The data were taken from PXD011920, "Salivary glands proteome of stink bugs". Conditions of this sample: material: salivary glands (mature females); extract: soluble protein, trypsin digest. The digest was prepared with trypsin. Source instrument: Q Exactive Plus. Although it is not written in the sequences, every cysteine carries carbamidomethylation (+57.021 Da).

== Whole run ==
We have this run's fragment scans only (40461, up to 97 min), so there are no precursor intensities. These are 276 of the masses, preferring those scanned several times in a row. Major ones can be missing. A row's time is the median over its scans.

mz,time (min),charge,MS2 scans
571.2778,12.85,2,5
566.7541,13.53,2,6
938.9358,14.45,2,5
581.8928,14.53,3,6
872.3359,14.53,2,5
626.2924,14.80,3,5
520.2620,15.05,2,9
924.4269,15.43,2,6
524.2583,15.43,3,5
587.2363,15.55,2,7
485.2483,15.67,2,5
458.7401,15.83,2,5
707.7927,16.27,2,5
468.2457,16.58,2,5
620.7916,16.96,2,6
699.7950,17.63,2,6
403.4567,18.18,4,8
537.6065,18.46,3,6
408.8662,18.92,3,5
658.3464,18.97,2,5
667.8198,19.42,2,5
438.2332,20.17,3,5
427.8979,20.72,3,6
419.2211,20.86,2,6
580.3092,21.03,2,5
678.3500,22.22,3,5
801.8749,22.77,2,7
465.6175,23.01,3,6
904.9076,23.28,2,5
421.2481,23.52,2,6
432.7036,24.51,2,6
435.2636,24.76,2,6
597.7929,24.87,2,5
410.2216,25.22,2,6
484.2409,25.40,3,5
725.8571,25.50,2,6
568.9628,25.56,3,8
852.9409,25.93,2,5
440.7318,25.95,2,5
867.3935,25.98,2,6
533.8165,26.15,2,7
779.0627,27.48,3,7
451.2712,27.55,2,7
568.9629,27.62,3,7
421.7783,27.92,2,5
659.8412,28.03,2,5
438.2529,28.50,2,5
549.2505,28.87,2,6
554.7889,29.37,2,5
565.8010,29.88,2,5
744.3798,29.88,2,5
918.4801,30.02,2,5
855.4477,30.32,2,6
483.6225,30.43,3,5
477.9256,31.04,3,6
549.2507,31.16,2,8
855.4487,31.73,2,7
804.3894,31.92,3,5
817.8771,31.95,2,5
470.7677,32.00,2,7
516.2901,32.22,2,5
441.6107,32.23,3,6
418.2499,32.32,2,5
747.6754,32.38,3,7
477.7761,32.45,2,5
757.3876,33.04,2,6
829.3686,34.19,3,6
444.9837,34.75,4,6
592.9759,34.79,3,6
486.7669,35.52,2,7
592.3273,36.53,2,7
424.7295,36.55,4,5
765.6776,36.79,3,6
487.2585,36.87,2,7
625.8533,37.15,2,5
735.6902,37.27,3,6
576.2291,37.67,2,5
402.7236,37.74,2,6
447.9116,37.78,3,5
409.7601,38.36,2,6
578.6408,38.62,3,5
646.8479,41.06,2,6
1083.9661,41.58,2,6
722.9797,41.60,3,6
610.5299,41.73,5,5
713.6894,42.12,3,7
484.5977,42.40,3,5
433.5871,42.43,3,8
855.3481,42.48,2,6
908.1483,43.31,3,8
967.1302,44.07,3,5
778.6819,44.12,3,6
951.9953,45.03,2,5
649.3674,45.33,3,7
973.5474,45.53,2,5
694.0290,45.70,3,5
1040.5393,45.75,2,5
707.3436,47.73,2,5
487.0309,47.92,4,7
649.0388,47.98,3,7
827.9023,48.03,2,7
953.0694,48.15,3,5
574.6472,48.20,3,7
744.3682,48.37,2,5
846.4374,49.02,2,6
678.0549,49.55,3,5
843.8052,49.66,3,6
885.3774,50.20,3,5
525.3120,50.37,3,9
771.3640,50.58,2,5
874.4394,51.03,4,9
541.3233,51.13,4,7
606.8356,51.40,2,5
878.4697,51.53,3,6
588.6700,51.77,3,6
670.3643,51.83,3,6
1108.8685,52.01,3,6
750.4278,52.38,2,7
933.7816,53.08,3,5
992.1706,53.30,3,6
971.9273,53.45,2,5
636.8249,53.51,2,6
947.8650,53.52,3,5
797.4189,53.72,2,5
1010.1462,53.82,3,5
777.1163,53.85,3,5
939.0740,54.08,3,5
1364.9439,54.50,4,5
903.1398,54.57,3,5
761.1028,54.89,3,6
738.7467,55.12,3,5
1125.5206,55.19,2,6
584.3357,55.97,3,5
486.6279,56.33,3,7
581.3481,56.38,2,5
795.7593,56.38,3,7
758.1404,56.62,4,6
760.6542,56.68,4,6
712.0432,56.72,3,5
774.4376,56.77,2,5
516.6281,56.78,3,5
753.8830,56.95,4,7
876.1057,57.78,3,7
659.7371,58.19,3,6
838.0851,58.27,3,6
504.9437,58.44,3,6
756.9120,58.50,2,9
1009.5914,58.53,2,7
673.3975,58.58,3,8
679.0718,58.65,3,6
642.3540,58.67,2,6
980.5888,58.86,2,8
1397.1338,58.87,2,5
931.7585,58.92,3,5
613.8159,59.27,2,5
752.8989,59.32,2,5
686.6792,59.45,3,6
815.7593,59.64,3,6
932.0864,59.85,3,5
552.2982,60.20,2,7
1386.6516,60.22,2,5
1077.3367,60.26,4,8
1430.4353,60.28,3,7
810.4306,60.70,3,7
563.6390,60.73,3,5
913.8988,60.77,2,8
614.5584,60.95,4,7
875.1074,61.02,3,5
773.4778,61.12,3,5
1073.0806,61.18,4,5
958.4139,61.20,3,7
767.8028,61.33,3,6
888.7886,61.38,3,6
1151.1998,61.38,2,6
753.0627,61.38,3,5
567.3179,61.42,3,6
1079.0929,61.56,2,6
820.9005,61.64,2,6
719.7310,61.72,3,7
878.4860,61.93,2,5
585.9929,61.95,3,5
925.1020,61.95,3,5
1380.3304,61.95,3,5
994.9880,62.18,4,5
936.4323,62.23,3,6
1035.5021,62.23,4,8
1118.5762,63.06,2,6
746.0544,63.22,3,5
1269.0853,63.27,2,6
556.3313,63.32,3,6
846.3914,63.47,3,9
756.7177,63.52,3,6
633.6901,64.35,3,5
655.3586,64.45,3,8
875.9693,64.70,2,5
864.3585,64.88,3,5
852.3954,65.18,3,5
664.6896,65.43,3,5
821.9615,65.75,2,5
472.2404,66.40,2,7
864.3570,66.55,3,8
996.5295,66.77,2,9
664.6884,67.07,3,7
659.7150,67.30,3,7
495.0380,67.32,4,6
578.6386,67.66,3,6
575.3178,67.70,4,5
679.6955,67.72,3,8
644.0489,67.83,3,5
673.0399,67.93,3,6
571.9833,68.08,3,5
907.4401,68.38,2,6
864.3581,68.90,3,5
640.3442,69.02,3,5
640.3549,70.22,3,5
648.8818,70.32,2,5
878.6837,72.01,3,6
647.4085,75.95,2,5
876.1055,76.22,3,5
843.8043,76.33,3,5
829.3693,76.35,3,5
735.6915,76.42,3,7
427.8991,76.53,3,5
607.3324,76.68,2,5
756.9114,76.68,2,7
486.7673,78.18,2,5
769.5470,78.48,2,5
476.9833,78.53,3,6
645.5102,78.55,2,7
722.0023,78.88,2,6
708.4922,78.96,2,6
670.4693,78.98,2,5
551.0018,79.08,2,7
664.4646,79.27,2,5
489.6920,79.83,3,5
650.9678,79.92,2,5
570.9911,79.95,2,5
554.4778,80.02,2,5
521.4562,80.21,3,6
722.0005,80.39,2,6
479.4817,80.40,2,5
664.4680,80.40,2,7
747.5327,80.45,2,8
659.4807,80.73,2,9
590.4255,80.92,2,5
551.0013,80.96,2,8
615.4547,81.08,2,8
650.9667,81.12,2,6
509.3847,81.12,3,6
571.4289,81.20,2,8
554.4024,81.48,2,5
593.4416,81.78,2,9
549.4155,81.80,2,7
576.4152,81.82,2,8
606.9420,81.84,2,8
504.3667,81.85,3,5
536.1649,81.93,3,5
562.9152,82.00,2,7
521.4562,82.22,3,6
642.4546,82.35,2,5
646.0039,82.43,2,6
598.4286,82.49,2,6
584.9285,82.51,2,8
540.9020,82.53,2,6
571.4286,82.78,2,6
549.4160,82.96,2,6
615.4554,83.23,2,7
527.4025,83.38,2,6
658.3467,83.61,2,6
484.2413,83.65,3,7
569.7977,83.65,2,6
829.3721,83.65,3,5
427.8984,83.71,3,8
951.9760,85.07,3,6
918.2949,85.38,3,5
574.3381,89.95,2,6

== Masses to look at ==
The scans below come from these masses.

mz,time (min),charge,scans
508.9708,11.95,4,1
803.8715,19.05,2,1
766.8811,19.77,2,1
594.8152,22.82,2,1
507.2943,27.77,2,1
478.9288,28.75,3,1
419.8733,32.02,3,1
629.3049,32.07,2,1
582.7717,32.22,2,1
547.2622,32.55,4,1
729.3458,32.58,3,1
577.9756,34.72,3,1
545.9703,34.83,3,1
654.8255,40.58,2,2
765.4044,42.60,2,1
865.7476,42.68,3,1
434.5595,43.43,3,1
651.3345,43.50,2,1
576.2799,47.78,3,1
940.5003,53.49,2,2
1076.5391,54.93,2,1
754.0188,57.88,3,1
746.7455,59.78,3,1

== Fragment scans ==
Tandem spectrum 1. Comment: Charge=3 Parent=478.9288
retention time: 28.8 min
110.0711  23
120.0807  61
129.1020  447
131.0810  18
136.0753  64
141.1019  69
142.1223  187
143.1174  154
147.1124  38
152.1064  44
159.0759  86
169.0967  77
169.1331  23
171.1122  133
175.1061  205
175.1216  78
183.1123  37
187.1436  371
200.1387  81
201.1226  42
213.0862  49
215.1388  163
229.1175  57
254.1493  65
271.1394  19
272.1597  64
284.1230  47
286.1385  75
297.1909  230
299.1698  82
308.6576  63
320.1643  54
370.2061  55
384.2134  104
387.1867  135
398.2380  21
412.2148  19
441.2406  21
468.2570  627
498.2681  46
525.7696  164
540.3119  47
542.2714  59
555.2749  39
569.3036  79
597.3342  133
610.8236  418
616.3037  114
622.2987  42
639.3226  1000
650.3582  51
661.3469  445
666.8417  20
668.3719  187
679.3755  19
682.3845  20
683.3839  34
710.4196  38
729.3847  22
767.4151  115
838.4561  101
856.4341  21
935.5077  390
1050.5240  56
Likeliest peptide: LSTTPPQLPTHSR, high, 95%
Marked peaks: 110.0711: immonium H | 175.1216: y1 | 183.1123: b2-H2O | 201.1226: b2 | 387.1867: int(STTP) | 468.2570: y8++ | 597.3342: b6 | 661.3469: y12++ | 838.4561: b8 | 935.5077: b9

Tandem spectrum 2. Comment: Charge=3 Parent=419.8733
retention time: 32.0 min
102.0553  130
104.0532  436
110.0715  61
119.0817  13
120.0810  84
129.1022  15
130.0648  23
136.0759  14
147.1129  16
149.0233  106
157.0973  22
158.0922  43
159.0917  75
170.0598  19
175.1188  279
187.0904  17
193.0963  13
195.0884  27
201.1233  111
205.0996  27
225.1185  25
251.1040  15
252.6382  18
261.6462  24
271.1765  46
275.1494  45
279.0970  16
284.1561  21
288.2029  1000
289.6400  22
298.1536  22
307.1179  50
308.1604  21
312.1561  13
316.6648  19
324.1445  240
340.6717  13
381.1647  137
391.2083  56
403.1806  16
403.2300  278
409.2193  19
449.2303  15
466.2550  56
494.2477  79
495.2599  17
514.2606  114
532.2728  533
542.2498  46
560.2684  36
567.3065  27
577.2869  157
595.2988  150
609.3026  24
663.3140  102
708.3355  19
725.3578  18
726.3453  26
Likeliest peptide: WHGLTMEDIR, very high, 99%
Marked peaks: 102.0553: immonium E | 104.0532: immonium M | 110.0715: immonium H | 158.0922: y1-NH3 | 159.0917: immonium W | 175.1188: y1 | 195.0884: int(HG) | 271.1765: y2-NH3 | 288.2029: y2 | 298.1536: b5++ | 324.1445: b2 | 381.1647: b3 | 403.2300: y3 | 409.2193: int(HGLT) | 466.2550: a4 | 494.2477: b4 | 514.2606: y4-H2O | 532.2728: y4 | 542.2498: b9++ | 567.3065: a5 | 577.2869: b5-H2O | 595.2988: b5 | 663.3140: y5 | 708.3355: b6-H2O | 726.3453: b6

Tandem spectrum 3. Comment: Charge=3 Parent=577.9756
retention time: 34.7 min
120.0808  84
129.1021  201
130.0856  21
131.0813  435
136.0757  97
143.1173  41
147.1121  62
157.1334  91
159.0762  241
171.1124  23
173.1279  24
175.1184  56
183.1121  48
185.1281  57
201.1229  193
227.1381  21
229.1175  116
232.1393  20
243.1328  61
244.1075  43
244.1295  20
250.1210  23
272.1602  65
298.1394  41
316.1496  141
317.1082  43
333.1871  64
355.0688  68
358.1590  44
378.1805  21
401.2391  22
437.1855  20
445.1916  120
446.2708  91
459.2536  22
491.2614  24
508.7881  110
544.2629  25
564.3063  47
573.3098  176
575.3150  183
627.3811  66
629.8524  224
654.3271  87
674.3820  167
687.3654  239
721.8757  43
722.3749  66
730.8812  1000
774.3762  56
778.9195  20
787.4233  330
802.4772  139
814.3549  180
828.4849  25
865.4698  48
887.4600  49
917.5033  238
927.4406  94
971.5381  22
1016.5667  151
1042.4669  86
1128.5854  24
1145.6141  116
Likeliest peptide: SAISDIEVDKVELTGR, very high, 99%
Marked peaks: 131.0813: a2 | 157.1334: int(AI-CO) | 159.0762: b2 | 173.1279: int(IS-CO) | 175.1184: y1 | 183.1121: int(IS-H2O) | 185.1281: int(AI) | 201.1229: int(IS) | 229.1175: int(DI) | 232.1393: y2 | 243.1328: int(IE) | 244.1295: int(DK) | 272.1602: b3 | 298.1394: int(ISD-H2O) | 316.1496: int(ISD) | 333.1871: y3 | 358.1590: int(DIE) | 445.1916: int(SDIE) | 446.2708: y4 | 459.2536: y8++ | 508.7881: y9++ | 564.3063: y10-H2O++ | 573.3098: y10++ | 575.3150: y5 | 629.8524: y11++ | 674.3820: y6 | 687.3654: y12++ | 721.8757: y13-H2O++ | 722.3749: y13-NH3++ | 730.8812: y13++ | 787.4233: y14++ | 802.4772: y7 | 917.5033: y8 | 1016.5667: y9 | 1128.5854: y10-NH3 | 1145.6141: y10

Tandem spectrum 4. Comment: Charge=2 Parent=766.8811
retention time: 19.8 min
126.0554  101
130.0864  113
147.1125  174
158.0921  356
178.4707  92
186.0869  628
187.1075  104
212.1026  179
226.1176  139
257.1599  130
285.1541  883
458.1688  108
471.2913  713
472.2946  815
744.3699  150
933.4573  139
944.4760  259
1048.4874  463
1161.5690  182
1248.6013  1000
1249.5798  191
Likeliest peptide: NAVSLDSENNTIQK, high, 90%
Marked peaks: 130.0864: y1-NH3 | 147.1125: y1 | 158.0921: a2 | 186.0869: b2 | 187.1075: int(VS) | 257.1599: a3 | 285.1541: b3 | 471.2913: y4-H2O | 933.4573: y8 | 1048.4874: y9 | 1161.5690: y10 | 1248.6013: y11

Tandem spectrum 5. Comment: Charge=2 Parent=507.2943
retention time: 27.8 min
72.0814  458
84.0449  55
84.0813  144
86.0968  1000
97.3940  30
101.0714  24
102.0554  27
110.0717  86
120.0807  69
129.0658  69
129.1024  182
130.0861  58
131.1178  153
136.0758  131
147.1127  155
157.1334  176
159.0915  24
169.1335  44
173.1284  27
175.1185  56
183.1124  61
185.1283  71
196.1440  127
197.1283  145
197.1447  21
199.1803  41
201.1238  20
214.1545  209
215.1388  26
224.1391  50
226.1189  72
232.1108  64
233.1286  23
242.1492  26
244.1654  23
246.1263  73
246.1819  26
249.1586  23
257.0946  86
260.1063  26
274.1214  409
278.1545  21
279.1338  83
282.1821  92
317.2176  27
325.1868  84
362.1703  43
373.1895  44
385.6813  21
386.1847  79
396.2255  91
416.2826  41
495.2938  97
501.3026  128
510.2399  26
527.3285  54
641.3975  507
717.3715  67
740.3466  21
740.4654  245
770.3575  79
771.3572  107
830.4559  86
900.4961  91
Likeliest peptide: ICVPQVAVK, very high, 99%
Marked peaks: 72.0814: immonium V | 84.0449: immonium Q-NH3 | 84.0813: immonium K-NH3 | 86.0968: immonium L/I | 101.0714: immonium Q | 129.1024: y1-H2O | 130.0861: y1-NH3 | 147.1127: y1 | 169.1335: int(VP-CO) | 197.1283: int(VP) | 226.1189: int(PQ) | 232.1108: int(CV-CO) | 246.1263: a2 | 246.1819: y2 | 260.1063: int(CV) | 274.1214: b2 | 317.2176: y3 | 325.1868: int(VPQ) | 373.1895: b3 | 396.2255: int(PQVA) | 416.2826: y4 | 495.2938: int(PQVAV) | 641.3975: y6 | 740.4654: y7 | 900.4961: y8

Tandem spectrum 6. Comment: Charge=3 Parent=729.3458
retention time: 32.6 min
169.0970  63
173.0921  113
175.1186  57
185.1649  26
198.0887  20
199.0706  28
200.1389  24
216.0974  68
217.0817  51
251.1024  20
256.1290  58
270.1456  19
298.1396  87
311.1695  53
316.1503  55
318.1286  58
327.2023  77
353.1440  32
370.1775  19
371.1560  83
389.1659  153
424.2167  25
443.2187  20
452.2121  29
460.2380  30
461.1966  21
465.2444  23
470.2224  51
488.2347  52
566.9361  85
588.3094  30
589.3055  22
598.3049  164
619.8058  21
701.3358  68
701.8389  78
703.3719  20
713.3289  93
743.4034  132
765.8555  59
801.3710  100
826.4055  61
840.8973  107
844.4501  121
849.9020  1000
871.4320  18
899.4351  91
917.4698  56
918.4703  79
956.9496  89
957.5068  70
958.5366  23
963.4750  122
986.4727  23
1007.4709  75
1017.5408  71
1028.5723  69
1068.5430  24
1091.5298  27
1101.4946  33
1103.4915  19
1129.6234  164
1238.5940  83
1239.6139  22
Likeliest peptide: ATTDVPAEYFQHLDHTGQR, very high, 99%
Marked peaks: 169.0970: int(PA) | 173.0921: b2 | 175.1186: y1 | 199.0706: int(TD-H2O) | 217.0817: int(TD) | 256.1290: b3-H2O | 298.1396: int(PAE) | 316.1503: int(TDV) | 318.1286: int(TTD) | 371.1560: b4-H2O | 389.1659: b4 | 460.2380: a5 | 470.2224: b5-H2O | 488.2347: b5 | 598.3049: y5 | 619.8058: y10++ | 701.3358: y11++ | 701.8389: y11++ isotope | 713.3289: y6 | 765.8555: y12++ | 801.3710: y13++ | 840.8973: y14-H2O++ | 849.9020: y14++ | 899.4351: y15++ | 956.9496: y16++ | 963.4750: y8 | 1007.4709: y17++ | 1091.5298: y9 | 1238.5940: y10

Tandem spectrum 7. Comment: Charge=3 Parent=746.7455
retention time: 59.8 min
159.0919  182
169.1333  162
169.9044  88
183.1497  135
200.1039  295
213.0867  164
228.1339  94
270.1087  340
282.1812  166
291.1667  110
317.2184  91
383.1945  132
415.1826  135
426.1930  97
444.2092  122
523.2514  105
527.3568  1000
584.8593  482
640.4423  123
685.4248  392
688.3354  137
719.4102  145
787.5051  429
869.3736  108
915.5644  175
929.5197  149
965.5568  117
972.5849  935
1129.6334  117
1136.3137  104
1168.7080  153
Likeliest peptide: LNDTLMLGPDPVGQFIPIAVK, very high, 99%
Marked peaks: 213.0867: int(PD) | 228.1339: b2 | 270.1087: int(GPD) | 282.1812: int(PIA) | 317.2184: y3 | 383.1945: int(LGPD) | 426.1930: b4-H2O | 444.2092: b4 | 527.3568: y5 | 584.8593: y11++ | 640.4423: y6 | 688.3354: b6 | 719.4102: y14++ | 787.5051: y7 | 915.5644: y8 | 972.5849: y9 | 1168.7080: y11

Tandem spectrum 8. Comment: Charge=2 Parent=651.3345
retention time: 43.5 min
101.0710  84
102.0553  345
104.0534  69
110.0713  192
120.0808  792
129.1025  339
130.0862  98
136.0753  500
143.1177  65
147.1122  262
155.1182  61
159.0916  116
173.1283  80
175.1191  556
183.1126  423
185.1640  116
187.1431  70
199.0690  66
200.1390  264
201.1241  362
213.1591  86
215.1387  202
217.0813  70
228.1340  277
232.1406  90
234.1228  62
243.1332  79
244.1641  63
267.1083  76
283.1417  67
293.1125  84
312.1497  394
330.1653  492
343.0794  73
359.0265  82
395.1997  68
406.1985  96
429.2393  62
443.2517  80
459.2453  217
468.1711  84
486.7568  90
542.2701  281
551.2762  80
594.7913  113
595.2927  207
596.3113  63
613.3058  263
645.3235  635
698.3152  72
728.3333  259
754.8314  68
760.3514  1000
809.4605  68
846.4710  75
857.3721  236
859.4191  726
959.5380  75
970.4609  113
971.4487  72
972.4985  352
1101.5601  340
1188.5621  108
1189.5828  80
Likeliest peptide: LSELVDWFHR, very high, 99%
Marked peaks: 102.0553: immonium E | 110.0713: immonium H | 120.0808: immonium F | 159.0916: immonium W | 173.1283: a2 | 175.1191: y1 | 183.1126: b2-H2O | 185.1640: int(LV-CO) | 199.0690: int(SE-H2O) | 201.1241: b2 | 213.1591: int(LV) | 215.1387: int(EL-CO) | 217.0813: int(SE) | 243.1332: int(EL) | 312.1497: b3-H2O | 330.1653: b3 | 443.2517: b4 | 459.2453: y3 | 486.7568: y7++ | 542.2701: y8-H2O++ | 551.2762: y8++ | 594.7913: y9++ | 645.3235: y4 | 760.3514: y5 | 859.4191: y6 | 972.4985: y7 | 1101.5601: y8 | 1188.5621: y9

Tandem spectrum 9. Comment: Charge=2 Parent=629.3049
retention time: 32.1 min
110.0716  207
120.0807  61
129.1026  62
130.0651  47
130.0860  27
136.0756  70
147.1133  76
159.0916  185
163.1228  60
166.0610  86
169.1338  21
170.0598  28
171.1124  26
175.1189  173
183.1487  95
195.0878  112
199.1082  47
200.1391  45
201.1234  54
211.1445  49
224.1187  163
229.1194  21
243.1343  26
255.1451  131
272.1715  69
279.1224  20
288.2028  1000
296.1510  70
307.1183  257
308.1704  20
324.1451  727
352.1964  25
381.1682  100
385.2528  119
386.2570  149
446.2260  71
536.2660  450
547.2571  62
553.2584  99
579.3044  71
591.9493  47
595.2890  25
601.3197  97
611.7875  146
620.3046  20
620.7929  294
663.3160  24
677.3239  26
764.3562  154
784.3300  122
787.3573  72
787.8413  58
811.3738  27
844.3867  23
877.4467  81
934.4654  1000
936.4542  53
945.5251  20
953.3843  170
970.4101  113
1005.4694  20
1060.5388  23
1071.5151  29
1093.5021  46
The same neutral mass as scan 2, at another charge and at about the same time. Recurring here: that scan's b2, b3, b5, y1, y2 and y5.
Likeliest peptide: WHGLTMEDIR, very high, 99%
Marked peaks: 110.0716: immonium H | 159.0916: immonium W | 171.1124: int(GL) | 175.1189: y1 | 195.0878: int(HG) | 201.1234: int(DI-CO) | 229.1194: int(DI) | 288.2028: y2 | 296.1510: a2 | 308.1704: int(HGL) | 324.1451: b2 | 381.1682: b3 | 536.2660: y9++ | 595.2890: b5 | 620.3046: precursor-H2O++ | 620.7929: precursor-NH3++ | 663.3160: y5 | 764.3562: y6 | 877.4467: y7 | 934.4654: y8 | 970.4101: b8 | 1071.5151: y9

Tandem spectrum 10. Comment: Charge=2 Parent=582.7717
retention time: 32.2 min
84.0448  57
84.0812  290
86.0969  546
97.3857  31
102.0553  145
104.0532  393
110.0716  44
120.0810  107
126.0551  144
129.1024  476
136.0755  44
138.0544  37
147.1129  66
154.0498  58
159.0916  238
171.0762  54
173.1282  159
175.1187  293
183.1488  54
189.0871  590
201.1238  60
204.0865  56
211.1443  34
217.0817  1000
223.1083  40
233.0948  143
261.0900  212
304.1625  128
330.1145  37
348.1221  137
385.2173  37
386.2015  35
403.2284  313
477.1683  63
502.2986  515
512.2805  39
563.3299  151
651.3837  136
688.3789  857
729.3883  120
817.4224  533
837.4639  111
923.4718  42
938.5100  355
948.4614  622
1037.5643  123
Likeliest peptide: SEMEWVVER, very high, 99%
Marked peaks: 84.0448: immonium E-H2O | 102.0553: immonium E | 104.0532: immonium M | 159.0916: immonium W | 175.1187: y1 | 189.0871: a2 | 217.0817: b2 | 233.0948: int(EM-CO) | 261.0900: int(EM) | 304.1625: y2 | 330.1145: b3-H2O | 348.1221: b3 | 385.2173: y3-H2O | 386.2015: y3-NH3 | 403.2284: y3 | 477.1683: b4 | 502.2986: y4 | 688.3789: y5 | 817.4224: y6 | 948.4614: y7

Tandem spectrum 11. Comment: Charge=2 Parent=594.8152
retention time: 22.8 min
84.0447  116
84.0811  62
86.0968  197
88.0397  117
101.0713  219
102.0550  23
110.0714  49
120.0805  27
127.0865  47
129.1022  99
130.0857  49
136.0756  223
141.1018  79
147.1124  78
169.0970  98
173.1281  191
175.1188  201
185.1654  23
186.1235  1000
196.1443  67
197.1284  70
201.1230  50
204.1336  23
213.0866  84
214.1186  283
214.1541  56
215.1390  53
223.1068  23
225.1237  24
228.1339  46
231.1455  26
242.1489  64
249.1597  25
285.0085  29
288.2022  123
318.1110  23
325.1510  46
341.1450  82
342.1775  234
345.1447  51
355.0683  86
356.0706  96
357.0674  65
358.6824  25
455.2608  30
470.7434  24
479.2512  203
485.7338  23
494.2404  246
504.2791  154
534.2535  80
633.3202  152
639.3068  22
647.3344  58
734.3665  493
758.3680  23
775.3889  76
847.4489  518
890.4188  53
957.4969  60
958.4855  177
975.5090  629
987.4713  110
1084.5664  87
Likeliest peptide: NVQLTESEIR, very high, 99%
Marked peaks: 84.0447: immonium E-H2O | 86.0968: immonium L/I | 101.0713: immonium Q | 102.0550: immonium E | 175.1188: y1 | 186.1235: a2 | 197.1284: int(LT-H2O) | 214.1186: b2 | 214.1541: int(QL-CO) | 215.1390: int(LT) | 228.1339: int(VQ) | 242.1489: int(QL) | 288.2022: y2 | 325.1510: b3-NH3 | 342.1775: b3 | 358.6824: y6-H2O++ | 455.2608: b4 | 479.2512: y8-H2O++ | 504.2791: y4 | 633.3202: y5 | 734.3665: y6 | 847.4489: y7 | 957.4969: y8-H2O | 958.4855: y8-NH3 | 975.5090: y8

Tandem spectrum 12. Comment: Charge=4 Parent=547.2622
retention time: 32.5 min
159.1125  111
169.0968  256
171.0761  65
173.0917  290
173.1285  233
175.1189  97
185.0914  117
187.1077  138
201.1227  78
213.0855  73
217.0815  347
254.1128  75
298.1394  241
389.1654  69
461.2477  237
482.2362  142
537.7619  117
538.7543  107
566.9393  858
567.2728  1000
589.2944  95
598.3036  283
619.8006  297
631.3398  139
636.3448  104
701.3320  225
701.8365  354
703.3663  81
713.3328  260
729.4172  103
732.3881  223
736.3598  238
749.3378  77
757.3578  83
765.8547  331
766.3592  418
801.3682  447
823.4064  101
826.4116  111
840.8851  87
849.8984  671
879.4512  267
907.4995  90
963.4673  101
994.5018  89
The same neutral mass as scan 6, in a different charge state and at about the same time. Recurring here: that scan's y5, y6, y8, y10++, y11++, y12++, y13++ and y14++.
Likeliest peptide: ATTDVPAEYFQHLDHTGQR, very high, 99%
Marked peaks: 169.0968: int(PA) | 173.0917: b2 | 175.1189: y1 | 217.0815: int(TD) | 298.1394: int(PAE) | 389.1654: b4 | 461.2477: y4 | 482.2362: y8++ | 537.7619: y9-NH3++ | 566.9393: y14+++ | 567.2728: b6-H2O | 598.3036: y5 | 619.8006: y10++ | 701.3320: y11++ | 701.8365: y11++ isotope | 713.3328: y6 | 765.8547: y12++ | 766.3592: y12++ isotope | 801.3682: y13++ | 826.4116: y7 | 840.8851: y14-H2O++ | 849.8984: y14++ | 963.4673: y8

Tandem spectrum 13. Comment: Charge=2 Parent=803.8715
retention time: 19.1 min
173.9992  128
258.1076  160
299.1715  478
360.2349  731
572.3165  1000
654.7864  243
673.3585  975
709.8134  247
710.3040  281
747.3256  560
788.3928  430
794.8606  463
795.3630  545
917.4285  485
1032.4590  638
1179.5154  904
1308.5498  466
Likeliest peptide: LGQEFDEDTPDGRK, very high, 99%
Marked peaks: 258.1076: int(QE) | 299.1715: b3 | 360.2349: y3 | 572.3165: y5 | 654.7864: y11++ | 673.3585: y6 | 709.8134: y12-H2O++ | 710.3040: y12-NH3++ | 747.3256: y13++ | 788.3928: y7 | 794.8606: precursor-H2O++ | 795.3630: precursor-NH3++ | 917.4285: y8 | 1032.4590: y9 | 1179.5154: y10 | 1308.5498: y11

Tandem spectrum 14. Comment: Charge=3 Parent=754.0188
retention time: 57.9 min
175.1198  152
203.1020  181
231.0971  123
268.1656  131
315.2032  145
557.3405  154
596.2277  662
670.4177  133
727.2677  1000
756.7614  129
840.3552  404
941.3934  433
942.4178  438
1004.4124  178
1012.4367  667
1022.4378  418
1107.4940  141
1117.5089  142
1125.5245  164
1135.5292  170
Likeliest peptide: TEGNVYATDAILATLMCCTR, high, 90%
Marked peaks: 175.1198: y1 | 203.1020: a2 | 231.0971: b2 | 596.2277: y4 | 727.2677: y5 | 840.3552: y6 | 941.3934: y7 | 1004.4124: b10-H2O | 1012.4367: y8 | 1022.4378: b10 | 1107.4940: y9-H2O | 1117.5089: b11-H2O | 1125.5245: y9 | 1135.5292: b11

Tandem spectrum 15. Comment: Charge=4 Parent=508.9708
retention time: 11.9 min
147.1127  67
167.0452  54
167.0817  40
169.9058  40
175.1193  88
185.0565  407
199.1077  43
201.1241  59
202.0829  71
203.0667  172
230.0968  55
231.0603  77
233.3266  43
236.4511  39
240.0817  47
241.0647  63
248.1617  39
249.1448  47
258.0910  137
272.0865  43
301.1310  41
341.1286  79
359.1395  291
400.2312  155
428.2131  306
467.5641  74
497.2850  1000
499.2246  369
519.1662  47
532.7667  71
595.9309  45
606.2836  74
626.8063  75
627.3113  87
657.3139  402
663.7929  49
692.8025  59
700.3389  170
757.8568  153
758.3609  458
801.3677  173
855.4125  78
Likeliest peptide: no reliable match

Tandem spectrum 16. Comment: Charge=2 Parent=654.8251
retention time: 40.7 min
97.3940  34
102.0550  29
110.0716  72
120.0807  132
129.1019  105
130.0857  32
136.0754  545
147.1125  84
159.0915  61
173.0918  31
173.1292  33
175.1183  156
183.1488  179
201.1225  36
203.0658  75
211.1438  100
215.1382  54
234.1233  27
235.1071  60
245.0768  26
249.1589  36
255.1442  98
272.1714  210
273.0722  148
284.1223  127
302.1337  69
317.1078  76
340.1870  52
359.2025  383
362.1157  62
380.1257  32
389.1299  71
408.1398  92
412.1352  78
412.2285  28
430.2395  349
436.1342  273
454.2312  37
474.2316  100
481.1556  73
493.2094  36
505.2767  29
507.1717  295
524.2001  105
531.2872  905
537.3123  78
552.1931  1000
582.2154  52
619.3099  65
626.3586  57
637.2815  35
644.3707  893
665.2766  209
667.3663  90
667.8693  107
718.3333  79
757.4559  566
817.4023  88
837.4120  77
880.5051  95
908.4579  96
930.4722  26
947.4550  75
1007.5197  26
Likeliest peptide: DYDSALLQEVR, high, 90%
Marked peaks: 102.0550: immonium E | 136.0754: immonium Y | 175.1183: y1 | 203.0658: int(DS) | 481.1556: b4 | 524.2001: a5 | 531.2872: y4 | 552.1931: b5 | 626.3586: y5-H2O | 637.2815: a6 | 644.3707: y5 | 665.2766: b6 | 757.4559: y6

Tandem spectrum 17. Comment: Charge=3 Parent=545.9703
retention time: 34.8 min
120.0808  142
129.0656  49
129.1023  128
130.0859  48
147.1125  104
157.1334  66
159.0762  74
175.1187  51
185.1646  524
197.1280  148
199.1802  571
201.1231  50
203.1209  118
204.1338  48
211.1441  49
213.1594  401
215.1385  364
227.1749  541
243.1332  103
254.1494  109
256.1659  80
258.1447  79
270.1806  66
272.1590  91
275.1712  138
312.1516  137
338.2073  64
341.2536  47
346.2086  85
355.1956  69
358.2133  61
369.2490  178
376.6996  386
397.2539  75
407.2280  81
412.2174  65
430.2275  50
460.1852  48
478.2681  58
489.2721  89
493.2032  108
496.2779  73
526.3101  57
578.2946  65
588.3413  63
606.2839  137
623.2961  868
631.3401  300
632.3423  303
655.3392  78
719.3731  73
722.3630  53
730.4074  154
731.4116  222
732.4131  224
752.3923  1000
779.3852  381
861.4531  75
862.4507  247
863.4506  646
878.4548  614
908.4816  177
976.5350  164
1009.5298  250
Likeliest peptide: LDITAITGVPEEHIK, high, 90%
Marked peaks: 129.1023: y1-H2O | 130.0859: y1-NH3 | 147.1125: y1 | 201.1231: a2 | 376.6996: y6++ | 397.2539: y3 | 496.2779: b5-H2O | 655.3392: y5 | 752.3923: y6 | 908.4816: y8 | 1009.5298: y9

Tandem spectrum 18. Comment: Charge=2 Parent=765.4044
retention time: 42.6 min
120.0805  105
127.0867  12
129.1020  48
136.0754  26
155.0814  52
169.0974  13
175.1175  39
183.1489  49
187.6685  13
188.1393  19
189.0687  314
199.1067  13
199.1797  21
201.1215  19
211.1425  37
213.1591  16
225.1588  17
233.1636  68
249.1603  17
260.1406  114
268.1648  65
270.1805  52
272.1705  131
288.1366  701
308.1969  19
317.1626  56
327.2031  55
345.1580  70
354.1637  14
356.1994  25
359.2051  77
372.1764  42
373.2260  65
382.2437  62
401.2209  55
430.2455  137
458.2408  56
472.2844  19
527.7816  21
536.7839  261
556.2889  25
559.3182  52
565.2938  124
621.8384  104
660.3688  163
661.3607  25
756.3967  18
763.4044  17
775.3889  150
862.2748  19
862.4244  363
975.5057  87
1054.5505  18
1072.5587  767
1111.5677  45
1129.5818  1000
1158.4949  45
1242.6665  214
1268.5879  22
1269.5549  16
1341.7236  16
Likeliest peptide: MGVLGPLSDTSLSPR, very high, 99%
Marked peaks: 127.0867: int(GP-CO) | 155.0814: int(GP) | 175.1175: y1 | 183.1489: int(PL-CO) | 189.0687: b2 | 201.1215: int(LS) | 211.1425: int(PL) | 213.1591: int(VL) | 260.1406: a3 | 268.1648: int(LGP) | 270.1805: int(GVL) | 272.1705: y2 | 288.1366: b3 | 327.2031: int(GVLG) | 359.2051: y3 | 373.2260: a4 | 401.2209: b4 | 430.2455: a5 | 458.2408: b5 | 472.2844: y4 | 527.7816: y10-H2O++ | 536.7839: y10++ | 556.2889: y11-H2O++ | 559.3182: y5 | 565.2938: y11++ | 621.8384: y12++ | 660.3688: y6 | 756.3967: precursor-H2O++ | 775.3889: y7 | 862.4244: y8 | 975.5057: y9 | 1054.5505: y10-H2O | 1072.5587: y10 | 1111.5677: y11-H2O | 1129.5818: y11 | 1242.6665: y12 | 1341.7236: y13

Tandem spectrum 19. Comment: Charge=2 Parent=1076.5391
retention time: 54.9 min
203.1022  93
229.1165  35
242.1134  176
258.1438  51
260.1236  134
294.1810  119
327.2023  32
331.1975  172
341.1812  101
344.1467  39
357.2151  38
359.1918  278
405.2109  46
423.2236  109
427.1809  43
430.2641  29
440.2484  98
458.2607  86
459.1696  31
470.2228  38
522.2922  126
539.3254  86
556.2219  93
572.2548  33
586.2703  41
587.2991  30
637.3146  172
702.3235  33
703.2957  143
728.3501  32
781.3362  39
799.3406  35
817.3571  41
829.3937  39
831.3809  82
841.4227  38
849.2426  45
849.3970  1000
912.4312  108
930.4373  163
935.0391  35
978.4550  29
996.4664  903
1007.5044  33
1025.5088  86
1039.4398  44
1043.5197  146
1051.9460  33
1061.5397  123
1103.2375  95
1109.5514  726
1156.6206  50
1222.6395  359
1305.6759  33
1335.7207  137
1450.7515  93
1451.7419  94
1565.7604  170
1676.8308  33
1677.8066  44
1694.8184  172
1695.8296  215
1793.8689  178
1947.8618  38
Likeliest peptide: TTGVVEDDLIIFPDDVEFK, very high, 99%
Marked peaks: 203.1022: b2 | 229.1165: int(VE) | 242.1134: b3-H2O | 258.1438: int(TGV) | 260.1236: b3 | 294.1810: y2 | 331.1975: a4 | 341.1812: b4-H2O | 344.1467: int(VED) | 357.2151: int(TGVV) | 359.1918: b4 | 405.2109: y3-H2O | 423.2236: y3 | 427.1809: int(PDDV) | 430.2641: a5 | 440.2484: b5-H2O | 458.2607: b5 | 459.1696: int(VEDD) | 522.2922: y4 | 556.2219: int(PDDVE) | 587.2991: b6 | 637.3146: y5 | 702.3235: b7 | 703.2957: int(PDDVEF) | 799.3406: b8-H2O | 817.3571: b8 | 831.3809: y7-H2O | 849.3970: y7 | 912.4312: b9-H2O | 930.4373: b9 | 978.4550: y8-H2O | 996.4664: y8 | 1025.5088: b10-H2O | 1043.5197: b10 | 1109.5514: y9 | 1156.6206: b11 | 1222.6395: y10 | 1335.7207: y11 | 1450.7515: y12 | 1565.7604: y13 | 1677.8066: y14-NH3 | 1694.8184: y14 | 1695.8296: y14 isotope | 1793.8689: y15

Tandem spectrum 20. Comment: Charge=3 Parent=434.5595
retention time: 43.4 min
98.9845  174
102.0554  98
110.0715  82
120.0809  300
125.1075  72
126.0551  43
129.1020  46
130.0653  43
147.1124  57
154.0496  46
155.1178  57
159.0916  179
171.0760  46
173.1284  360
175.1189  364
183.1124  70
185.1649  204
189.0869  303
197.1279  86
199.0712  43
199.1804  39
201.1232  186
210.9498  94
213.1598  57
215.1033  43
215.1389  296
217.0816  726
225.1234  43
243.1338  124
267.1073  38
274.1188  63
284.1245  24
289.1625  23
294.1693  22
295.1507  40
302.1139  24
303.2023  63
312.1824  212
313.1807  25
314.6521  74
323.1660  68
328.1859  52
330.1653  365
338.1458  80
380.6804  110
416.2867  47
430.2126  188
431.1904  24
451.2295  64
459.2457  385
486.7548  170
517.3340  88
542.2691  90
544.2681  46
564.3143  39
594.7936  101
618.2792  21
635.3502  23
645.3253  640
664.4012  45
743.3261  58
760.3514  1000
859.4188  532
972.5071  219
The same neutral mass as scan 8, in a different charge state and at about the same time. Recurring here: that scan's y1, y3, y4, y5, y6, y7, y7++ and y9++.
Likeliest peptide: LSELVDWFHR, very high, 99%
Marked peaks: 102.0554: immonium E | 110.0715: immonium H | 120.0809: immonium F | 159.0916: immonium W | 173.1284: a2 | 175.1189: y1 | 183.1124: b2-H2O | 185.1649: int(LV-CO) | 189.0869: int(SE-CO) | 199.0712: int(SE-H2O) | 201.1232: b2 | 213.1598: int(LV) | 215.1033: int(VD) | 215.1389: int(EL-CO) | 217.0816: int(SE) | 225.1234: int(EL-H2O) | 243.1338: int(EL) | 274.1188: int(DW-CO) | 294.1693: y2-H2O | 295.1507: y2-NH3 | 302.1139: int(DW) | 314.6521: y4-NH3++ | 323.1660: y4++ | 328.1859: int(LVD) | 330.1653: b3 | 380.6804: y5++ | 430.2126: y6++ | 459.2457: y3 | 486.7548: y7++ | 542.2691: y8-H2O++ | 594.7936: y9++ | 645.3253: y4 | 743.3261: y5-NH3 | 760.3514: y5 | 859.4188: y6 | 972.5071: y7
Likely also present: EHALLAFTLGVK [z=3] - 147.1124: y1 | 267.1073: b2 | 303.2023: y3 | 338.1458: b3 | 416.2867: y4 | 451.2295: b4 | 517.3340: y5 | 564.3143: b5 | 635.3502: b6 | 664.4012: y6

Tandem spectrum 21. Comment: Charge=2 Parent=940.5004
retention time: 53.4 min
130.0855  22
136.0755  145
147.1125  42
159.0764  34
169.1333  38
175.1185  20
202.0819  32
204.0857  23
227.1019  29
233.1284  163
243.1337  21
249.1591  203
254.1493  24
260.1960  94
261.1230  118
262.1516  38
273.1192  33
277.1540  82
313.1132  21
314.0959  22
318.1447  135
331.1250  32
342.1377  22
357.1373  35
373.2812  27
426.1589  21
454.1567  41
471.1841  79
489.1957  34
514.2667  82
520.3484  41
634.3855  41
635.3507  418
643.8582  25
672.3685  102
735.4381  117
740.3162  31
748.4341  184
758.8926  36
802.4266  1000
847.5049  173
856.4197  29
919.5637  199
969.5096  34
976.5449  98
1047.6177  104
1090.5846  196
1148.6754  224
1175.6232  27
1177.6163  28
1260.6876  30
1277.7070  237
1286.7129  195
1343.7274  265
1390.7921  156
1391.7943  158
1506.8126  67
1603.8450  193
Likeliest peptide: YIPYGPVNEVLPYLSR, very high, 99%
Marked peaks: 136.0755: immonium Y | 175.1185: y1 | 233.1284: int(PY-CO) | 249.1591: a2 | 254.1493: int(GPV) | 261.1230: int(PY) | 262.1516: y2 | 277.1540: b2 | 318.1447: int(PYG) | 514.2667: int(PYGPV) | 635.3507: y5 | 643.8582: y11++ | 672.3685: y12++ | 748.4341: y6 | 802.4266: y14++ | 847.5049: y7 | 976.5449: y8 | 1090.5846: y9 | 1286.7129: y11 | 1343.7274: y12 | 1603.8450: y14

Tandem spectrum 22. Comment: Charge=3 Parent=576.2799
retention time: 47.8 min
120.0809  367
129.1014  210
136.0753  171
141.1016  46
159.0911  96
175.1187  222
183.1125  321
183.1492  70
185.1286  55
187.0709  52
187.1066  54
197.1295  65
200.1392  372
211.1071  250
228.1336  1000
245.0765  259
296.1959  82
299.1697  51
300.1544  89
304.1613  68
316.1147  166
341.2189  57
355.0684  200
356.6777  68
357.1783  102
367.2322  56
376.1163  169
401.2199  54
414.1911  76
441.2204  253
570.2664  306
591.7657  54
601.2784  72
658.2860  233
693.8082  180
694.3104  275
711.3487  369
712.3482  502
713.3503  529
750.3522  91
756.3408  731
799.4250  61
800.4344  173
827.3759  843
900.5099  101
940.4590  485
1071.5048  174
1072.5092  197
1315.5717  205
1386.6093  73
Likeliest peptide: INLADEMLAWEHER, very high, 99%
Marked peaks: 159.0911: immonium W | 175.1187: y1 | 185.1286: int(LA) | 187.0709: int(AD) | 200.1392: a2 | 211.1071: b2-NH3 | 228.1336: b2 | 245.0765: int(DE) | 299.1697: int(NLA) | 300.1544: int(LAD) | 304.1613: y2 | 316.1147: int(ADE) | 341.2189: b3 | 376.1163: int(DEM) | 414.1911: y6++ | 441.2204: y3 | 570.2664: y4 | 591.7657: y9-H2O++ | 658.2860: y10++ | 693.8082: y11++ | 694.3104: y11++ isotope | 750.3522: y12++ | 756.3408: y5 | 827.3759: y6 | 940.4590: y7 | 1071.5048: y8 | 1072.5092: y8 isotope | 1315.5717: y10 | 1386.6093: y11

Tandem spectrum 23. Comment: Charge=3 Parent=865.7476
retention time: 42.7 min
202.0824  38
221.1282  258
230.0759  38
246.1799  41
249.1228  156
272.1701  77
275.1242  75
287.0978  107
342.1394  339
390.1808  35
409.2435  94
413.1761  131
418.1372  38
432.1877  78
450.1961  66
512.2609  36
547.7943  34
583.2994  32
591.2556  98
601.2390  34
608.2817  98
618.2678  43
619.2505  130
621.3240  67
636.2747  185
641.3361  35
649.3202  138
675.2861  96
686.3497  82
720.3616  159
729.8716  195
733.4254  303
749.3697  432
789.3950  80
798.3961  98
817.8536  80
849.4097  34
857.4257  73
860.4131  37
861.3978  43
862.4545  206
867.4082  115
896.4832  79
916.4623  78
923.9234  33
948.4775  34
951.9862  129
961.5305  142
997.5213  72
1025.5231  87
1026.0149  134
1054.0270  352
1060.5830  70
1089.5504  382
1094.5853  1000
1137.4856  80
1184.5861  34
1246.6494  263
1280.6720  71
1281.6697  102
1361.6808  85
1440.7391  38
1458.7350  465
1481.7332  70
Likeliest peptide: no reliable match

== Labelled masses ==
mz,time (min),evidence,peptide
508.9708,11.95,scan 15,unassigned
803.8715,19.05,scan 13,LGQEFDEDTPDGRK
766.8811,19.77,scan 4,NAVSLDSENNTIQK
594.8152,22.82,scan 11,NVQLTESEIR
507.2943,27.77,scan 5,ICVPQVAVK
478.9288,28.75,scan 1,LSTTPPQLPTHSR
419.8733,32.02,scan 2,WHGLTMEDIR
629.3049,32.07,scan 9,WHGLTMEDIR
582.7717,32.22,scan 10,SEMEWVVER
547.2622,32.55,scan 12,ATTDVPAEYFQHLDHTGQR
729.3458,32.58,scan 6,ATTDVPAEYFQHLDHTGQR
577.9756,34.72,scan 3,SAISDIEVDKVELTGR
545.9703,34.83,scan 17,LDITAITGVPEEHIK
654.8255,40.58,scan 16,DYDSALLQEVR
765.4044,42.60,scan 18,MGVLGPLSDTSLSPR
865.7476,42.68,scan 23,unassigned
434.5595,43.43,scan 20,LSELVDWFHR
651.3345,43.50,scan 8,LSELVDWFHR
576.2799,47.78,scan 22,INLADEMLAWEHER
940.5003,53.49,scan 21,YIPYGPVNEVLPYLSR
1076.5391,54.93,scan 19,TTGVVEDDLIIFPDDVEFK
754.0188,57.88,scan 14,TEGNVYATDAILATLMCCTR
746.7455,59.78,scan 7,LNDTLMLGPDPVGQFIPIAVK